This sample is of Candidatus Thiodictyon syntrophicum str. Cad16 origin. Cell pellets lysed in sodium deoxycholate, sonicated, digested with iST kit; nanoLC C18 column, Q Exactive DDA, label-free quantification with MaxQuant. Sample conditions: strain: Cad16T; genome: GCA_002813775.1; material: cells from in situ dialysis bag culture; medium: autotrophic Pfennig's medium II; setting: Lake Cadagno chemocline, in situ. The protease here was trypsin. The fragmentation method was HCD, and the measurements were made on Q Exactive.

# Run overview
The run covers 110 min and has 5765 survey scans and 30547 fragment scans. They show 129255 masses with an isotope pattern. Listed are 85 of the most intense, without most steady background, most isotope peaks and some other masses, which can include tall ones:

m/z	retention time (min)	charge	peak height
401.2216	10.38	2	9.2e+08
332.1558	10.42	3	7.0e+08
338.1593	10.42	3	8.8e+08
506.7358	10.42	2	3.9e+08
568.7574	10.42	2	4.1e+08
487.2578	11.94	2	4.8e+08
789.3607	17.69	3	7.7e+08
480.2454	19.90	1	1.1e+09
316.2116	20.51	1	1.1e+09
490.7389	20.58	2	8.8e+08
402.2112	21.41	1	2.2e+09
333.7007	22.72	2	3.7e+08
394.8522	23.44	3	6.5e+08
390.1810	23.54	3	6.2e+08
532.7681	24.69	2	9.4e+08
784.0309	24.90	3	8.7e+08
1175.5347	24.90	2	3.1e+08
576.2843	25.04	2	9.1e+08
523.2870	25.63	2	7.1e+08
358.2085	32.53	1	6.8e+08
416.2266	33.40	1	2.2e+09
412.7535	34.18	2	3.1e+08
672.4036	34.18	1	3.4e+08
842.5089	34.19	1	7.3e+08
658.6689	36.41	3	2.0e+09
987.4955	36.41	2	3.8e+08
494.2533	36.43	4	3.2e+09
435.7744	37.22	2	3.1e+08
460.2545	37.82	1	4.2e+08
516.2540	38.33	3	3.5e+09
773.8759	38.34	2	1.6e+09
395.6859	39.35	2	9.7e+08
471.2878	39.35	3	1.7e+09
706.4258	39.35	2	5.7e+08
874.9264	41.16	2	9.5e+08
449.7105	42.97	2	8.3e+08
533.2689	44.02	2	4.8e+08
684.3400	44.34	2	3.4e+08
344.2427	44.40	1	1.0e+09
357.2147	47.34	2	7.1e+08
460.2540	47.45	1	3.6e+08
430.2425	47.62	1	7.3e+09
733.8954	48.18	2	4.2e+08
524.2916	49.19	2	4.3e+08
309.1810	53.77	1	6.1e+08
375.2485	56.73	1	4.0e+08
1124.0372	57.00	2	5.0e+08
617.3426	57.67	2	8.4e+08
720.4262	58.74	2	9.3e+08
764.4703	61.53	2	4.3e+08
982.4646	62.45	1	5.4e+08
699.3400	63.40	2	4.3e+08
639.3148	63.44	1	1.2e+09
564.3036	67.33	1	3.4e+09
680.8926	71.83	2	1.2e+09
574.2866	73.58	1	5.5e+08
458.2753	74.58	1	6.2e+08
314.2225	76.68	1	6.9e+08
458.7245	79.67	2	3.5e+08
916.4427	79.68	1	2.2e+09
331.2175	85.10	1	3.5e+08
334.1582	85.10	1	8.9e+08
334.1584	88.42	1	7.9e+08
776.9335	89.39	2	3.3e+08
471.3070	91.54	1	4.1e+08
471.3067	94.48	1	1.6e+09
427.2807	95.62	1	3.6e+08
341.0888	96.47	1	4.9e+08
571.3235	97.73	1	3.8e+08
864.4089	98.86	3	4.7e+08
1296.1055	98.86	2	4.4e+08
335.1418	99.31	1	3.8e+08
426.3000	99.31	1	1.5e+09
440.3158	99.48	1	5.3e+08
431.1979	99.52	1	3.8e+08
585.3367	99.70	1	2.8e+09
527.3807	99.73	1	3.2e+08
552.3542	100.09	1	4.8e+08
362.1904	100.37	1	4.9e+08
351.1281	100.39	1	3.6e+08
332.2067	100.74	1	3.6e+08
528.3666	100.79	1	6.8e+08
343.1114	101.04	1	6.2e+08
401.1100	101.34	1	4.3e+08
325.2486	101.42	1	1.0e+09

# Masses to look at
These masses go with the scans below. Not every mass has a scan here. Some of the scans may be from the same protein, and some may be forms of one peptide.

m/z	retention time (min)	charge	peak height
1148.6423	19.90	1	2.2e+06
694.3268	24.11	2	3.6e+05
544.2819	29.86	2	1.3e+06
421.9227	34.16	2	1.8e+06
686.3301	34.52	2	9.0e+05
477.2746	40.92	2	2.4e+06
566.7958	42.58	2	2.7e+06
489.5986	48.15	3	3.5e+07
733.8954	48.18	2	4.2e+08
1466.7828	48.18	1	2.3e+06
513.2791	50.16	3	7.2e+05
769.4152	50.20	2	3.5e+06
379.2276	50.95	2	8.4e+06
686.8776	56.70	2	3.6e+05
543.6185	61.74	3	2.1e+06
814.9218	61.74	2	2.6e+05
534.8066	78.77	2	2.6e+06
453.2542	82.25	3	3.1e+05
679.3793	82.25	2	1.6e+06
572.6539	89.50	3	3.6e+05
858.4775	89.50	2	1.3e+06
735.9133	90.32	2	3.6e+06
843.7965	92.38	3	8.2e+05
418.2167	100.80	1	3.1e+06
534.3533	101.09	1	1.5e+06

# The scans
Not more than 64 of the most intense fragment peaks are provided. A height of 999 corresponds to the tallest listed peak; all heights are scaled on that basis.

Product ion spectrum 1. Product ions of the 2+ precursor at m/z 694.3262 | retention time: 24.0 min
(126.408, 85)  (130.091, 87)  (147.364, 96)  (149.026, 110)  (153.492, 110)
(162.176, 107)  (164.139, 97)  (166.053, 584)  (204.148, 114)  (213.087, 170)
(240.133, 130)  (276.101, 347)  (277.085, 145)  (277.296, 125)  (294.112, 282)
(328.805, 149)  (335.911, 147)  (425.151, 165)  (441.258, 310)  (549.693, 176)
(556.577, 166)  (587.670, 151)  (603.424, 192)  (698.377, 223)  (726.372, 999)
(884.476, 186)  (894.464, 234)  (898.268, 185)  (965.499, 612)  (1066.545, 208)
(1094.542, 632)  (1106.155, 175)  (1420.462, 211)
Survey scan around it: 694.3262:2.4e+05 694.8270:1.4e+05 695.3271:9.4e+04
Explained peaks: 166.053 (y1+), 294.112 (y2+), 441.258 (b5+), 726.372 (b8+), 894.464 (b10+), 965.499 (b11+), 1094.542 (b12+), 276.101 (y2-H2O+), 277.085 (y2-NH3+), 698.377 (a8+), 1066.545 (a12+), 240.133 (int. PAA)
Putative peptide: AAAARPGMPAAEQM(ox)
Conf.: highly likely
Lower-ranked matches: none
Source protein: High-potential iron-sulfur protein (THSYN_25970, A0A2K8UFY3, Candidatus Thiodictyon)

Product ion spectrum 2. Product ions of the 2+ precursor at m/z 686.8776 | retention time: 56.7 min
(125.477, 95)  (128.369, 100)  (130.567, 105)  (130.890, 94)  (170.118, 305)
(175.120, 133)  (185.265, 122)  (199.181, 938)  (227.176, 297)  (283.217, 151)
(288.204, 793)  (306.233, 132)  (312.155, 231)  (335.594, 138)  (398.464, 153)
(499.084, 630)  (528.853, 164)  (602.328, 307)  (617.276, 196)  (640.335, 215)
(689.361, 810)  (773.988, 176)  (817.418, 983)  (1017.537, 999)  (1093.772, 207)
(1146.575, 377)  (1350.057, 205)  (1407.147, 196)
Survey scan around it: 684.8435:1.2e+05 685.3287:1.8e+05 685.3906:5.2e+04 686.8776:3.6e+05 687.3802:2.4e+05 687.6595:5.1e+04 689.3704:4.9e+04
Explained peaks: 175.120 (y1+), 288.204 (y2+), 602.328 (y6+), 689.361 (y7+), 817.418 (y8+), 1017.537 (y10+), 1146.575 (y11+), 227.176 (b2+), 199.181 (a2+)
Putative peptide: LLESIQSGAADLR
Conf.: almost certain
Lower-ranked matches: none
Source protein: RNA helicase (THSYN_28210, A0A2K8UH49, Candidatus Thiodictyon)

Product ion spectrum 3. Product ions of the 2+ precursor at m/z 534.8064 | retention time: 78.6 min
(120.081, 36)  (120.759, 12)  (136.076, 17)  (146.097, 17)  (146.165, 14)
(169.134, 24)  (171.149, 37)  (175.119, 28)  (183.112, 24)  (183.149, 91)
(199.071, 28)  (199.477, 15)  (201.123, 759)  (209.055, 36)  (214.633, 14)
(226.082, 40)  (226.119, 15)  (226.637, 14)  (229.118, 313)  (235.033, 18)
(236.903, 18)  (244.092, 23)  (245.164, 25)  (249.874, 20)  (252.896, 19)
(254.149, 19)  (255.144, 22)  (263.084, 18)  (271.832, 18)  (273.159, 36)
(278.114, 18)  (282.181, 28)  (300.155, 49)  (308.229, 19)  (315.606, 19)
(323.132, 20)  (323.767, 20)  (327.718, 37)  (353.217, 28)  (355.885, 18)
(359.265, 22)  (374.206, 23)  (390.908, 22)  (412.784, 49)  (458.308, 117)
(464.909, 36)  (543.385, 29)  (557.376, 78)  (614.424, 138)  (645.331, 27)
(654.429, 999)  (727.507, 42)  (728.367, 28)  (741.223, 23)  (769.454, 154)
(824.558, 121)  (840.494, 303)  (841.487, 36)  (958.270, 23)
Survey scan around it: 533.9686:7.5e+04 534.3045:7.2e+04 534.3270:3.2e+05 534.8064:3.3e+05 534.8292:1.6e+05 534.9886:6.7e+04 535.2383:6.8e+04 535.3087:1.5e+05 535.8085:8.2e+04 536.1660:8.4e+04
Explained peaks: 175.119 (y1+), 458.308 (y4+), 557.376 (y5+), 654.429 (y6+), 327.718 (y6++), 769.454 (y7+), 840.494 (y8+), 229.118 (b2+), 300.155 (b3+), 201.123 (a2+), 254.149 (int. PVG)
Putative peptide: DLADPVGLLR
Conf.: almost certain
Lower-ranked matches: none
Source protein: CrtF (crtF, G5CKL6, Candidatus Thiodictyon)

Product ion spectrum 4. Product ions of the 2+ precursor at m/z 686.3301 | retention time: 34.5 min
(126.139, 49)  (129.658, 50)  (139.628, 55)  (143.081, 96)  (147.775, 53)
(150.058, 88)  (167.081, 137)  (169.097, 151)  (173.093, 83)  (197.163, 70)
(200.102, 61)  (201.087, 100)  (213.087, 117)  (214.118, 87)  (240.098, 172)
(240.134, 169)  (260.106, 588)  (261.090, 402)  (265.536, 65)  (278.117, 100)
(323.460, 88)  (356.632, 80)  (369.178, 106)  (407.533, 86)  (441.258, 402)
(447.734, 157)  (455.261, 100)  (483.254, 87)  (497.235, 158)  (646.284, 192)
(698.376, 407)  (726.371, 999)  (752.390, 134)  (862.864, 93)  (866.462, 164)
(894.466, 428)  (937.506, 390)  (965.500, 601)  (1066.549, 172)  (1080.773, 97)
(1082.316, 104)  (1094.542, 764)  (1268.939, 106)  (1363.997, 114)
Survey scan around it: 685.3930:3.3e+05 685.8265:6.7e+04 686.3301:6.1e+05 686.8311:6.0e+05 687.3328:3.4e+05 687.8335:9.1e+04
Compared with scan 1, the neutral mass is about 15.99 Da lighter. Shared peaks include that scan's b5+, b8+, b10+, b11+ and b12+. Shifted by that mass: scan 1's y1+ to 150.058, y2+ to 278.117.
Explained peaks: 150.058 (y1+), 278.117 (y2+), 646.284 (y6+), 143.081 (b2+), 214.118 (b3+), 441.258 (b5+), 726.371 (b8+), 894.466 (b10+), 447.734 (b10++), 965.500 (b11+), 483.254 (b11++), 1094.542 (b12+), 260.106 (y2-H2O+), 261.090 (y2-NH3+), 698.376 (a8+), 866.462 (a10+), 937.506 (a11+), 1066.549 (a12+), 169.097 (int. PA), 173.093 (int. AE-CO), 201.087 (int. AE), 240.134 (int. PAA), 369.178 (int. PAAE), 497.235 (int. PAAEQ)
Putative peptide: AAAARPGMPAAEQM
Conf.: almost certain
Lower-ranked matches: none
Source protein: High-potential iron-sulfur protein (THSYN_25970, A0A2K8UFY3, Candidatus Thiodictyon)

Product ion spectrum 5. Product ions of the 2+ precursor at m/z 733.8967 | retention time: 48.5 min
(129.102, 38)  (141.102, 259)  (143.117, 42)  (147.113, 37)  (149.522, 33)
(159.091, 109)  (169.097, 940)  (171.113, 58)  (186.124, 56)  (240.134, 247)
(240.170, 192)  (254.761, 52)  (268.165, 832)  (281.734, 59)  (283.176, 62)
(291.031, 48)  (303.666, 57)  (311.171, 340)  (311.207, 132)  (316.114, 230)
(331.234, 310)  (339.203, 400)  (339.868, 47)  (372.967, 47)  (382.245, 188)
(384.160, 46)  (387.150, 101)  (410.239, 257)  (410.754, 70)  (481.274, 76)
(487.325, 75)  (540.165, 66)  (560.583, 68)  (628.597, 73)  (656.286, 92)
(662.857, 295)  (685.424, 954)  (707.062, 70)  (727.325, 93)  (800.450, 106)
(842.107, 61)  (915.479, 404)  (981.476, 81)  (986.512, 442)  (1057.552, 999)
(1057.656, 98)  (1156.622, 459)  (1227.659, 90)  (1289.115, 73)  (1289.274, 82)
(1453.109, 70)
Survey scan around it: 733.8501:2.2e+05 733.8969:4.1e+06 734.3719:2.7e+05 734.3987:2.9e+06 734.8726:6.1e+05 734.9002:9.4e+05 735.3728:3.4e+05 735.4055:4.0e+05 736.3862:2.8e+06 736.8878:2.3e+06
Explained peaks: 147.113 (y1+), 331.234 (y3+), 487.325 (y5+), 685.424 (y7+), 800.450 (y8+), 915.479 (y9+), 986.512 (y10+), 1057.552 (y11+), 1156.622 (y12+), 1227.659 (y13+), 662.857 (y14++), 240.134 (b3+), 311.171 (b4+), 410.239 (b5+), 481.274 (b6+), 129.102 (y1-H2O+), 283.176 (a4+), 382.245 (a5+), 141.102 (int. AP-CO), 143.117 (int. AV-CO), 169.097 (int. AP), 171.113 (int. AV), 268.165 (int. PAV), 339.203 (int. APAV)
Putative peptide: AAPAVAADDPTGVALK
Conf.: almost certain
Lower-ranked matches: none
Source protein: High-potential iron-sulfur protein (THSYN_25970, A0A2K8UFY3, Candidatus Thiodictyon)

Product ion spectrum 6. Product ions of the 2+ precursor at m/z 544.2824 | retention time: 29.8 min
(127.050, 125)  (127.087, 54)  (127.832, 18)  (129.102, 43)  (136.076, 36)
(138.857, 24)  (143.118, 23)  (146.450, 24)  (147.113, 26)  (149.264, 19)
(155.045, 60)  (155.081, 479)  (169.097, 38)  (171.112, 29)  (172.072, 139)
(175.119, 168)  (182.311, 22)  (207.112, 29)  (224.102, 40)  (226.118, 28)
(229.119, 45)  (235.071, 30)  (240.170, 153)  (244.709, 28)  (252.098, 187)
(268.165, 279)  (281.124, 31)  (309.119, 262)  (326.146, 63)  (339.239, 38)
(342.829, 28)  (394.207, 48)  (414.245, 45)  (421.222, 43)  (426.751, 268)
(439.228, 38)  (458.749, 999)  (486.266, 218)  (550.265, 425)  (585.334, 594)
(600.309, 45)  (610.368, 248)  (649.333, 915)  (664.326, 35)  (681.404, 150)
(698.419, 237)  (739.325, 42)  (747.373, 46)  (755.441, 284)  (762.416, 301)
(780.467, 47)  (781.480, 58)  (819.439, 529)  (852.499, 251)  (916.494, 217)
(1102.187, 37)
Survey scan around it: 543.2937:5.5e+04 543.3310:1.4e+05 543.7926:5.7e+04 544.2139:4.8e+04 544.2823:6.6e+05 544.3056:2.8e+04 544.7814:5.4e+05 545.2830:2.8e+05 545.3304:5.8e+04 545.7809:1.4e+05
Explained peaks: 175.119 (y1+), 421.222 (y3+), 550.265 (y4+), 649.333 (y5+), 762.416 (y6+), 819.439 (y7+), 916.494 (y8+), 458.749 (y8++), 172.072 (b2+), 326.146 (b4+), 439.228 (b5+), 486.266 (y4-CH4SO+), 585.334 (y5-CH4SO+), 698.419 (y6-CH4SO+), 755.441 (y7-CH4SO+), 852.499 (y8-CH4SO+), 426.751 (y8-CH4SO++), 155.045 (b2-NH3+), 252.098 (b3-NH3+), 309.119 (b4-NH3+), 127.087 (int. PG-CO), 143.118 (int. GI-CO), 155.081 (int. PG), 171.112 (int. GI), 229.119 (int. VE), 268.165 (int. PGI)
Putative peptide: GNPGIVEM(ox)VR
Conf.: almost certain
Lower-ranked matches: none
Source protein: CrtF (crtF, G5CKL6, Candidatus Thiodictyon)

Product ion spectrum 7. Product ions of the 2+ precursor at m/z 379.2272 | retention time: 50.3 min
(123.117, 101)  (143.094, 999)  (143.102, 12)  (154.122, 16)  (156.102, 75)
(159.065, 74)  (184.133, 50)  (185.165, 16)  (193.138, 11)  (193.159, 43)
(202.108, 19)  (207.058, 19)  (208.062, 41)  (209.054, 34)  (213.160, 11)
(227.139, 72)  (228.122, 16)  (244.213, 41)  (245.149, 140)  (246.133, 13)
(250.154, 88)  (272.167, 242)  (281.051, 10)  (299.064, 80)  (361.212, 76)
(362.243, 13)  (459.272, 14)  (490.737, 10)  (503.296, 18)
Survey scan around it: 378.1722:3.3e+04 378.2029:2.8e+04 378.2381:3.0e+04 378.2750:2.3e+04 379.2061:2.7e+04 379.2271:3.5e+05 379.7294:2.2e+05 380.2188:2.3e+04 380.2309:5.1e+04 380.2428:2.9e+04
Explained peaks: -
Putative peptide: no peptide assigned

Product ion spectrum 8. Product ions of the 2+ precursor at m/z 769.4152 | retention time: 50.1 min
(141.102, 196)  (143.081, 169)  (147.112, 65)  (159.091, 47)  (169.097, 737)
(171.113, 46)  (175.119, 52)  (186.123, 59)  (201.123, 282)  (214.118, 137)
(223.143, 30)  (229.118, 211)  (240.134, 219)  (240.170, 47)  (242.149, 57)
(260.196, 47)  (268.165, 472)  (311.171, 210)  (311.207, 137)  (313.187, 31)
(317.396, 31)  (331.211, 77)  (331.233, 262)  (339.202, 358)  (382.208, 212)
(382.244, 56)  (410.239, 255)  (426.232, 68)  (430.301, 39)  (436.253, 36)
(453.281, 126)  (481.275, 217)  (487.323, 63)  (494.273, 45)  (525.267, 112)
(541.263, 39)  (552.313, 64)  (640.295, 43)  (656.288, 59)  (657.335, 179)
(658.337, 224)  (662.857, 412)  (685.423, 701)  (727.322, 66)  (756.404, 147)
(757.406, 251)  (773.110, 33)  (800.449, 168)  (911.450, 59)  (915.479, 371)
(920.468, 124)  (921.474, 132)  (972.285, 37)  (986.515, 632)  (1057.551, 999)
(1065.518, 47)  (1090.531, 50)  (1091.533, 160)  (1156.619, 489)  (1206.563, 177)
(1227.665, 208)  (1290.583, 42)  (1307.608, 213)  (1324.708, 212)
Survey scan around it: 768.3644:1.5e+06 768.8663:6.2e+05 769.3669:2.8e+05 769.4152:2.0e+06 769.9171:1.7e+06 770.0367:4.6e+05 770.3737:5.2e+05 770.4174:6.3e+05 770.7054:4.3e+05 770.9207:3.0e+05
Against scan 5, this peptide measures about 71.04 Da heavier. The peaks in common include that scan's y7+, y8+, y9+, y10+, y11+, y12+, y13+ and y14++. Moved by the same mass: scan 5's b3+ to 311.171 (b4+ here), b4+ to 382.208 (b5+ here), b5+ to 481.275 (b6+ here), b6+ to 552.313 (b7+ here).
Explained peaks: 147.112 (y1+), 260.196 (y2+), 331.233 (y3+), 430.301 (y4+), 487.323 (y5+), 685.423 (y7+), 800.449 (y8+), 915.479 (y9+), 986.515 (y10+), 1057.551 (y11+), 1156.619 (y12+), 1227.665 (y13+), 1324.708 (y14+), 662.857 (y14++), 143.081 (b2+), 214.118 (b3+), 311.171 (b4+), 382.208 (b5+), 481.275 (b6+), 552.313 (b7+), 186.123 (a3+), 453.281 (a6+), 141.102 (int. AP-CO), 169.097 (int. AP), 171.113 (int. AV), 240.134 (int. AAP), 242.149 (int. AVA), 268.165 (int. PAV), 313.187 (int. AVAA), 339.202 (int. APAV), 410.239 (int. PAVAA), 426.232 (int. PTGVA), 525.267 (int. PAVAAD)
Putative peptide: AAAPAVAADDPTGVALK
Conf.: almost certain
Lower-ranked matches: none
Source protein: High-potential iron-sulfur protein (THSYN_25970, A0A2K8UFY3, Candidatus Thiodictyon)
Probable second peptide in the scan: VETDGNYVYYGVR (2+), giving 175.119 (y1+), 229.118 (b2+), 331.211 (y3+), 494.273 (y4+), 657.335 (y5+), 756.404 (y6+), 1090.531 (y9+)

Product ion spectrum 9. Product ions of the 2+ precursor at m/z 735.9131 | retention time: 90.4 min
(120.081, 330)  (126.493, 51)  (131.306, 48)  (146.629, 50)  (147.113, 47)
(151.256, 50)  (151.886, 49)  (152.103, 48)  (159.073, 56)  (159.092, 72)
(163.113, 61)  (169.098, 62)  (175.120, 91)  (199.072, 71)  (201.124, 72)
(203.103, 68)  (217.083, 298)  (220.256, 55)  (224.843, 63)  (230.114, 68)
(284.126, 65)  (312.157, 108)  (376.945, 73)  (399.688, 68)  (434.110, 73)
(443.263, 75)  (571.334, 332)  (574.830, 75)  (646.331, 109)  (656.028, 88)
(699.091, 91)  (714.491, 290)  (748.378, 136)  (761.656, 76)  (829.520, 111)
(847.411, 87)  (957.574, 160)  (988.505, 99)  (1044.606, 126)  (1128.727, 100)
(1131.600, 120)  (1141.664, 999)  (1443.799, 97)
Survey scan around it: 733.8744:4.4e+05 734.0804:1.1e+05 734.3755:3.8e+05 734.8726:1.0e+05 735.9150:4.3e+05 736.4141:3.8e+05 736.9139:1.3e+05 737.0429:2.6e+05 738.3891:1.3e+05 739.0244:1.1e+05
Explained peaks: 175.120 (y1+), 714.491 (y6+), 829.520 (y7+), 957.574 (y9+), 1044.606 (y10+), 1141.664 (y11+), 571.334 (y11++), 217.083 (b2+), 199.072 (b2-H2O+), 312.157 (b3-H2O+)
Putative peptide: DTLPSGADLITLVR
Conf.: almost certain
Lower-ranked matches: none
Source protein: CrtF (crtF, G5CKL6, Candidatus Thiodictyon)

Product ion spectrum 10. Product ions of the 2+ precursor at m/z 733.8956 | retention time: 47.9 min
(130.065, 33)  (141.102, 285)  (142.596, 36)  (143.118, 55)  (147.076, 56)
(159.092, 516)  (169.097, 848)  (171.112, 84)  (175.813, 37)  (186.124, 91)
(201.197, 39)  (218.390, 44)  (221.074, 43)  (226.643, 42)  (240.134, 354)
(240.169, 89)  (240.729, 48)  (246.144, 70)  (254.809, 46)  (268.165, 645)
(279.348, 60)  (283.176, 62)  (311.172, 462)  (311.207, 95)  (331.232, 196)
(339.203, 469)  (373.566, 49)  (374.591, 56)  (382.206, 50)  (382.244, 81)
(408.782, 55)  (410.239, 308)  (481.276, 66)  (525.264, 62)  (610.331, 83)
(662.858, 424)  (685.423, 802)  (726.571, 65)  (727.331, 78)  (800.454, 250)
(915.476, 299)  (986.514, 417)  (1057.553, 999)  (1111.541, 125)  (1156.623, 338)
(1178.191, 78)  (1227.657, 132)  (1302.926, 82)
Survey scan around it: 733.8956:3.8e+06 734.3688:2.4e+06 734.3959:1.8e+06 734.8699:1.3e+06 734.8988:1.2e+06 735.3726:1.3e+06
Same precursor as scan 5. The peaks in common include that scan's y7+, y8+, y9+, y10+, y11+, y12+, y13+ and y14++.
Explained peaks: 331.232 (y3+), 685.423 (y7+), 800.454 (y8+), 915.476 (y9+), 986.514 (y10+), 1057.553 (y11+), 1156.623 (y12+), 1227.657 (y13+), 662.858 (y14++), 240.134 (b3+), 311.172 (b4+), 410.239 (b5+), 481.276 (b6+), 283.176 (a4+), 382.244 (a5+), 141.102 (int. AP-CO), 143.118 (int. AV-CO), 169.097 (int. AP), 171.112 (int. AV), 268.165 (int. PAV), 339.203 (int. APAV), 525.264 (int. PAVAAD)
Putative peptide: AAPAVAADDPTGVALK
Conf.: almost certain
Lower-ranked matches: none
Source protein: High-potential iron-sulfur protein (THSYN_25970, A0A2K8UFY3, Candidatus Thiodictyon)

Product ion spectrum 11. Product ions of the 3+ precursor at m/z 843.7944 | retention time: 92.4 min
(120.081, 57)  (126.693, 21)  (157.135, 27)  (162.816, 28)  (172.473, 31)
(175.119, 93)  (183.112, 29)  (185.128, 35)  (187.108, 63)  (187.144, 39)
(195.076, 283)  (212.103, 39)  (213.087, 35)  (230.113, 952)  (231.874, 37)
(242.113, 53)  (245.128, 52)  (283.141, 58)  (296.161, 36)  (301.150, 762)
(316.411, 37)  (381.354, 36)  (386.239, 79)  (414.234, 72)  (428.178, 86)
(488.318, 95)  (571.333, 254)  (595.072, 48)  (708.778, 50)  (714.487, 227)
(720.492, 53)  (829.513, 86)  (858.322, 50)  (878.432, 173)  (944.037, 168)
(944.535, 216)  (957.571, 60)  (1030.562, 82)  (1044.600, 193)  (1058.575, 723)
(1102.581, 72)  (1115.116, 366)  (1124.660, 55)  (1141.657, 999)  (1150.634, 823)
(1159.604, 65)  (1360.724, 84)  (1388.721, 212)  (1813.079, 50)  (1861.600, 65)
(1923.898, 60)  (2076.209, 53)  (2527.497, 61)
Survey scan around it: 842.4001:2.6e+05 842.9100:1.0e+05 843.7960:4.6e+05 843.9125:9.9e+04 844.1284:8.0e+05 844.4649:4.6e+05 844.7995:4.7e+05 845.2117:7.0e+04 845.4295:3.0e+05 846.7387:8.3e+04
Relative to scan 9, the neutral mass is about 1058.55 Da heavier. Shared peaks include that scan's y1+, y6+, y7+, y9+, y10+, y11+ and y11++.
Explained peaks: 175.119 (y1+), 488.318 (y4+), 714.487 (y6+), 829.513 (y7+), 957.571 (y9+), 1044.600 (y10+), 1141.657 (y11+), 571.333 (y11++), 944.037 (y17++), 1058.575 (y20++), 1115.116 (y21++), 1150.634 (y22++), 230.113 (b2+), 301.150 (b3+), 414.234 (b4+), 1388.721 (b13+), 212.103 (b2-H2O+), 213.087 (b2-NH3+), 283.141 (b3-H2O+), 386.239 (a4+), 1360.724 (a13+), 157.135 (int. AI-CO), 185.128 (int. AI), 242.113 (int. PSG), 428.178 (int. PSGAD), 120.081 (F immonium), 944.535 (y17++ 13C)
Putative peptide: TQAIGGDLFRDTLPSGADLITLVR
Conf.: highly likely
Lower-ranked matches: none
Source protein: CrtF (crtF, G5CKL6, Candidatus Thiodictyon)

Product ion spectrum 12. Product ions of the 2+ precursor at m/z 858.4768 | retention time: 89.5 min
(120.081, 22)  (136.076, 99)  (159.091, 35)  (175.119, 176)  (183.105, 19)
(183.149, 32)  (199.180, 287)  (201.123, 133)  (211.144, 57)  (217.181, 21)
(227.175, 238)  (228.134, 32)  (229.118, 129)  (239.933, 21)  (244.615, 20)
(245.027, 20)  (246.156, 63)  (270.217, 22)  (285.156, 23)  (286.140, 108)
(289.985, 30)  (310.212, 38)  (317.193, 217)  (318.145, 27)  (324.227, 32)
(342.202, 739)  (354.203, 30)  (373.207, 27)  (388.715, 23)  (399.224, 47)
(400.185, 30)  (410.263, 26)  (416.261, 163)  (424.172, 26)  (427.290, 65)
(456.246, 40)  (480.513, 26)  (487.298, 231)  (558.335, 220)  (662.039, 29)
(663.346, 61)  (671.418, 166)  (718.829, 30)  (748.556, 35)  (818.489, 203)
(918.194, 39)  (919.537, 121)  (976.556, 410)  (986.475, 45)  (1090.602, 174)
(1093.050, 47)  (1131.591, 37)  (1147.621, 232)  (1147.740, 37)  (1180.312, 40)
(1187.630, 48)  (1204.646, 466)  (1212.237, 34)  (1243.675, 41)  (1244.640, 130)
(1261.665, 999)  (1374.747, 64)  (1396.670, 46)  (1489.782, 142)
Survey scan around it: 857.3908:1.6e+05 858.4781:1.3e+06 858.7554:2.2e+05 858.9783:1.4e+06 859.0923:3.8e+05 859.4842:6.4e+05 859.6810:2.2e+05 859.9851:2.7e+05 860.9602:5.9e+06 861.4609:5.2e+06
Explained peaks: 175.119 (y1+), 246.156 (y2+), 317.193 (y3+), 416.261 (y4+), 487.298 (y5+), 558.335 (y6+), 671.418 (y7+), 818.489 (y8+), 919.537 (y9+), 976.556 (y10+), 1090.602 (y11+), 1147.621 (y12+), 1204.646 (y13+), 1261.665 (y14+), 1374.747 (y15+), 1489.782 (y16+), 227.175 (b2+), 342.202 (b3+), 1244.640 (y14-NH3+), 199.180 (a2+), 201.123 (int. LD-CO), 228.134 (int. LGG), 229.118 (int. LD), 285.156 (int. LGGG), 286.140 (int. DLG), 399.224 (int. LDLG), 120.081 (F immonium)
Putative peptide: LLDLGGGNGTFLAAVAAR
Conf.: almost certain
Lower-ranked matches: none
Source protein: CrtF (crtF, G5CKL6, Candidatus Thiodictyon)

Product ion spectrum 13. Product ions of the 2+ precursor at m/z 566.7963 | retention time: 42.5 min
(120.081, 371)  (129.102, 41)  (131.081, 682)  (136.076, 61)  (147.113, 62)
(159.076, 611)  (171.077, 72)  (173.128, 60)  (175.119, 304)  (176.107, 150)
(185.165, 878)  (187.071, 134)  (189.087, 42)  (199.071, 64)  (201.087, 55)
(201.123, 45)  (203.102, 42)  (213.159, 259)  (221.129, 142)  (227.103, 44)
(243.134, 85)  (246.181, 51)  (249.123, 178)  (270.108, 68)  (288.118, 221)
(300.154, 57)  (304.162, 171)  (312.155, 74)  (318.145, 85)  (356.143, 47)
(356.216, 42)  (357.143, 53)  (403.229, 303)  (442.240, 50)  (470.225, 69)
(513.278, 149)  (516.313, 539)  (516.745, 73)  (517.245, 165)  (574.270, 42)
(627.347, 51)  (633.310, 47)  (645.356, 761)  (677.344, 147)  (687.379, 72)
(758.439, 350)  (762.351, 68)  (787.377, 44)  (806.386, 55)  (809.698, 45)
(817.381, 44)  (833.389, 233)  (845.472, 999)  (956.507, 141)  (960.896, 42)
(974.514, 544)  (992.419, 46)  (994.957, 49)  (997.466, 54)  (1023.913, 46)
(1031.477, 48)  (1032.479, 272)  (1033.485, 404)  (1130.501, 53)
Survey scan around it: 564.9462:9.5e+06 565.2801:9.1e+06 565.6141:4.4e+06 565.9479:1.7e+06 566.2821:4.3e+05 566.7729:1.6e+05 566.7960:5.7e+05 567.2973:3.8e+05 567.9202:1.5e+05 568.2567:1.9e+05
Explained peaks: 175.119 (y1+), 304.162 (y2+), 403.229 (y3+), 516.313 (y4+), 645.356 (y5+), 758.439 (y6+), 845.472 (y7+), 974.514 (y8+), 159.076 (b2+), 288.118 (b3+), 627.347 (y5-H2O+), 956.507 (y8-H2O+), 270.108 (b3-H2O+), 357.143 (b4-H2O+), 470.225 (b5-H2O+), 131.081 (a2+), 173.128 (int. SL-CO), 185.165 (int. LV-CO), 201.087 (int. AE), 201.123 (int. SL), 213.159 (int. LV), 243.134 (int. LE), 356.216 (int. LEL)
Putative peptide: SAESLELVER
Conf.: almost certain
Lower-ranked matches: none
Source protein: CrtF (crtF, G5CKL6, Candidatus Thiodictyon)

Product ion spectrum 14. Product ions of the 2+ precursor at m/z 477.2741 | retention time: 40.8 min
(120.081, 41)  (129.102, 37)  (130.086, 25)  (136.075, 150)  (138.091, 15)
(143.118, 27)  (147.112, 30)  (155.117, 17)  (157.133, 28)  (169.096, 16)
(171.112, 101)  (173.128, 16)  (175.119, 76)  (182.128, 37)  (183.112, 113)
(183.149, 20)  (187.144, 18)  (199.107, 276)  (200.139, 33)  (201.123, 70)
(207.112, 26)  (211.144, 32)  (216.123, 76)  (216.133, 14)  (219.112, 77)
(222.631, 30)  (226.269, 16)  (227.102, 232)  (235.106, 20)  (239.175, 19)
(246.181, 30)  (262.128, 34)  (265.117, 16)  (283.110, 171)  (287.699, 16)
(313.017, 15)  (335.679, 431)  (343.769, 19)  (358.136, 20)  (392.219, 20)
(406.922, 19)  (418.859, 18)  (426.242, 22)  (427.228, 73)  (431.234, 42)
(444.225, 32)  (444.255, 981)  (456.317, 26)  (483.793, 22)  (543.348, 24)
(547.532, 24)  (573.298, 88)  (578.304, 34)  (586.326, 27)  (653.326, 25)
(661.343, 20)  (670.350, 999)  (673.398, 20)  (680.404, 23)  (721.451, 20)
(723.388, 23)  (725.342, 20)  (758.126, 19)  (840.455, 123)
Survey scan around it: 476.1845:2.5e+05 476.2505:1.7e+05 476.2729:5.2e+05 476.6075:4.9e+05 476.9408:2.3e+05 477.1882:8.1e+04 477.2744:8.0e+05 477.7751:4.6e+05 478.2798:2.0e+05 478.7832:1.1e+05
Explained peaks: 175.119 (y1+), 444.255 (y4+), 222.631 (y4++), 573.298 (y5+), 670.350 (y6+), 335.679 (y6++), 392.219 (y7++), 840.455 (y8+), 171.112 (b2+), 426.242 (y4-H2O+), 427.228 (y4-NH3+), 653.326 (y6-NH3+), 143.118 (a2+), 169.096 (int. PA), 183.149 (int. LP-CO), 199.107 (int. PE-CO), 211.144 (int. LP), 227.102 (int. PE)
Putative peptide: LGLPEPATR
Conf.: almost certain
Lower-ranked matches: none
Source protein: CrtF (crtF, G5CKL6, Candidatus Thiodictyon)

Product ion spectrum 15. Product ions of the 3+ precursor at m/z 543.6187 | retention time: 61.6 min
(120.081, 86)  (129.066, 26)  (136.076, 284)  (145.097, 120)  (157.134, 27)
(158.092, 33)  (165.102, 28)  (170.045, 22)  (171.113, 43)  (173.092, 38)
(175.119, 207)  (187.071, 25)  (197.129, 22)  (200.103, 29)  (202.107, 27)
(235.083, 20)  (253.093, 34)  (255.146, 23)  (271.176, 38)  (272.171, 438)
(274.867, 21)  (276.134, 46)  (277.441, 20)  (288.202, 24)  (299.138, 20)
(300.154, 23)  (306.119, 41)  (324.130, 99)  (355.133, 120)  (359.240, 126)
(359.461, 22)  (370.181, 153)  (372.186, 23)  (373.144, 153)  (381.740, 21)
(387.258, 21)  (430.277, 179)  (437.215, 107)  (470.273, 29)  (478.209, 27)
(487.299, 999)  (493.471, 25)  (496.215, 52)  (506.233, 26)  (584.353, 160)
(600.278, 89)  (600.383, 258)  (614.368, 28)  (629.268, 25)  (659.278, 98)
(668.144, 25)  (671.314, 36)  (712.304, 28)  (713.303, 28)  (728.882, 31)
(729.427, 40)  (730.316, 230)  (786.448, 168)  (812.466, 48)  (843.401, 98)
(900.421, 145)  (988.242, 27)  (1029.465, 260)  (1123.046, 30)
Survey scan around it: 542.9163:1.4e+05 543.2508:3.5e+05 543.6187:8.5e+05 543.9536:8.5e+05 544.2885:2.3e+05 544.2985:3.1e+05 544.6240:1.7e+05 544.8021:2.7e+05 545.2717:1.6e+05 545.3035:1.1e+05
Explained peaks: 175.119 (y1+), 288.202 (y2+), 359.240 (y3+), 430.277 (y4+), 487.299 (y5+), 600.383 (y6+), 729.427 (y7+), 786.448 (y8+), 728.882 (y14++), 173.092 (b2+), 496.215 (b5+), 659.278 (b6+), 730.316 (b7+), 843.401 (b8+), 900.421 (b9+), 1029.465 (b10+), 158.092 (y1-NH3+), 271.176 (y2-NH3+), 470.273 (y5-NH3+), 478.209 (b5-H2O+), 712.304 (b7-H2O+), 506.233 (b10-H2O++), 145.097 (a2+), 129.066 (int. GA), 171.113 (int. LG), 187.071 (int. AD), 200.103 (int. GAA), 253.093 (int. DH), 300.154 (int. LGE), 324.130 (int. ADH), 136.076 (Y immonium)
Putative peptide: TAADHYALGELGAALR
Conf.: almost certain
Lower-ranked matches: none
Source protein: CrtF (crtF, G5CKL6, Candidatus Thiodictyon)

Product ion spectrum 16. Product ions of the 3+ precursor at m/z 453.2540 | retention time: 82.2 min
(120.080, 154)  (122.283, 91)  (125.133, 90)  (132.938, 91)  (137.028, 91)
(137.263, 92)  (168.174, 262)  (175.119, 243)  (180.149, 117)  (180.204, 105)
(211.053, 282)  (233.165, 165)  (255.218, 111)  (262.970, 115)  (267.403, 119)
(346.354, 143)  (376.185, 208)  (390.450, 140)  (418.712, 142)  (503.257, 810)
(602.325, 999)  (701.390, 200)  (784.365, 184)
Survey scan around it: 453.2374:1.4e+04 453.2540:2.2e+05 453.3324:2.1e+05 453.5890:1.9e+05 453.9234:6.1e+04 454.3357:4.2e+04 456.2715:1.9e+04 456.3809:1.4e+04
Explained peaks: 175.119 (y1+), 503.257 (y4+), 602.325 (y5+), 701.390 (y6+), 376.185 (b3+), 233.165 (a2+), 120.080 (F immonium)
Putative peptide: LFDLPAVVEQAR
Conf.: highly likely
Lower-ranked matches: none
Source protein: CrtF (crtF, G5CKL6, Candidatus Thiodictyon)

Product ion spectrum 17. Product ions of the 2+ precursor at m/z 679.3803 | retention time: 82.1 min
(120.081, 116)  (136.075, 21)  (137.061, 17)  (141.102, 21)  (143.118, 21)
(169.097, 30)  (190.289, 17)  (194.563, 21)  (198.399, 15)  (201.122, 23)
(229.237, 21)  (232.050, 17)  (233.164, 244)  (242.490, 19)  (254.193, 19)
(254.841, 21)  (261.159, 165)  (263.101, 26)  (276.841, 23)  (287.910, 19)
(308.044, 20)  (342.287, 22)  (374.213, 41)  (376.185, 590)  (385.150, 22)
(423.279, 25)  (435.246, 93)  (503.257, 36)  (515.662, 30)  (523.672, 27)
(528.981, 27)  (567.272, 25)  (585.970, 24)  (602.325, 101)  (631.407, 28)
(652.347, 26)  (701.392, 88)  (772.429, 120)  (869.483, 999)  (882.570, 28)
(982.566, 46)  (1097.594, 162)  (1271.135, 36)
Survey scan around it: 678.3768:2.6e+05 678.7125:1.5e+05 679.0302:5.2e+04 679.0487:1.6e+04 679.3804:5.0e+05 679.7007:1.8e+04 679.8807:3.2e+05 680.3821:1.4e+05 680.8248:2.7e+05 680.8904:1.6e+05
The same neutral mass as scan 16, in a different charge state and at about the same time. The peaks in common include that scan's b3+, y4+, y5+ and y6+.
Explained peaks: 374.213 (y3+), 503.257 (y4+), 602.325 (y5+), 701.392 (y6+), 772.429 (y7+), 869.483 (y8+), 435.246 (y8++), 982.566 (y9+), 1097.594 (y10+), 261.159 (b2+), 376.185 (b3+), 233.164 (a2+), 141.102 (int. PA-CO), 169.097 (int. PA), 263.101 (int. FD), 120.081 (F immonium)
Putative peptide: LFDLPAVVEQAR
Conf.: almost certain
Lower-ranked matches: none
Source protein: CrtF (crtF, G5CKL6, Candidatus Thiodictyon)

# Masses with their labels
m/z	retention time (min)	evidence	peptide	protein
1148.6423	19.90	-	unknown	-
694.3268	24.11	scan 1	AAAARPGMPAAEQM(ox)	High-potential iron-sulfur protein (A0A2K8UFY3)
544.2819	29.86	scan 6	GNPGIVEM(ox)VR	crtF
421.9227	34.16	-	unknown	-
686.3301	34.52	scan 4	AAAARPGMPAAEQM	High-potential iron-sulfur protein (A0A2K8UFY3)
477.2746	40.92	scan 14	LGLPEPATR	crtF
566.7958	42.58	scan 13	SAESLELVER	crtF
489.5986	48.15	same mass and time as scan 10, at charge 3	AAPAVAADDPTGVALK	High-potential iron-sulfur protein (A0A2K8UFY3)
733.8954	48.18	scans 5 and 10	AAPAVAADDPTGVALK	High-potential iron-sulfur protein (A0A2K8UFY3)
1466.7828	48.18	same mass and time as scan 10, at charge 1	AAPAVAADDPTGVALK	High-potential iron-sulfur protein (A0A2K8UFY3)
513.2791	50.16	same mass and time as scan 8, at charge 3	AAAPAVAADDPTGVALK	High-potential iron-sulfur protein (A0A2K8UFY3)
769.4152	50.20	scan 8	AAAPAVAADDPTGVALK	High-potential iron-sulfur protein (A0A2K8UFY3)
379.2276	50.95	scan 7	unknown	-
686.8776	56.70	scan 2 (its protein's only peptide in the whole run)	LLESIQSGAADLR	RNA helicase (A0A2K8UH49) (rests on one peptide)
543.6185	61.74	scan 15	TAADHYALGELGAALR	crtF
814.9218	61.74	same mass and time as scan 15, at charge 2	TAADHYALGELGAALR	crtF
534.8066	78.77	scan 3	DLADPVGLLR	crtF
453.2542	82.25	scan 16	LFDLPAVVEQAR	crtF
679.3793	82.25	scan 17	LFDLPAVVEQAR	crtF
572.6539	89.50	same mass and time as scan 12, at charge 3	LLDLGGGNGTFLAAVAAR	crtF
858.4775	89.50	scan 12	LLDLGGGNGTFLAAVAAR	crtF
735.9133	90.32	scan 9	DTLPSGADLITLVR	crtF
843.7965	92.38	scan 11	TQAIGGDLFRDTLPSGADLITLVR	crtF
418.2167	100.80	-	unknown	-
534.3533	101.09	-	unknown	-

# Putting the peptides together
- Scans 1, 4, 5, 8 and 10: 3 peptides of High-potential iron-sulfur protein (THSYN_25970, A0A2K8UFY3, Candidatus Thiodictyon). These scans cover residues 37-53 and 64-77 of its 117 residues.
- Scans 3, 6, 9, 11, 12, 13, 14, 15, 16 and 17: 9 peptides of CrtF (crtF, G5CKL6, Candidatus Thiodictyon). These scans cover residues 97-105, 110-145, 153-162, 219-236, 244-255 and 267-290 of its 385 residues.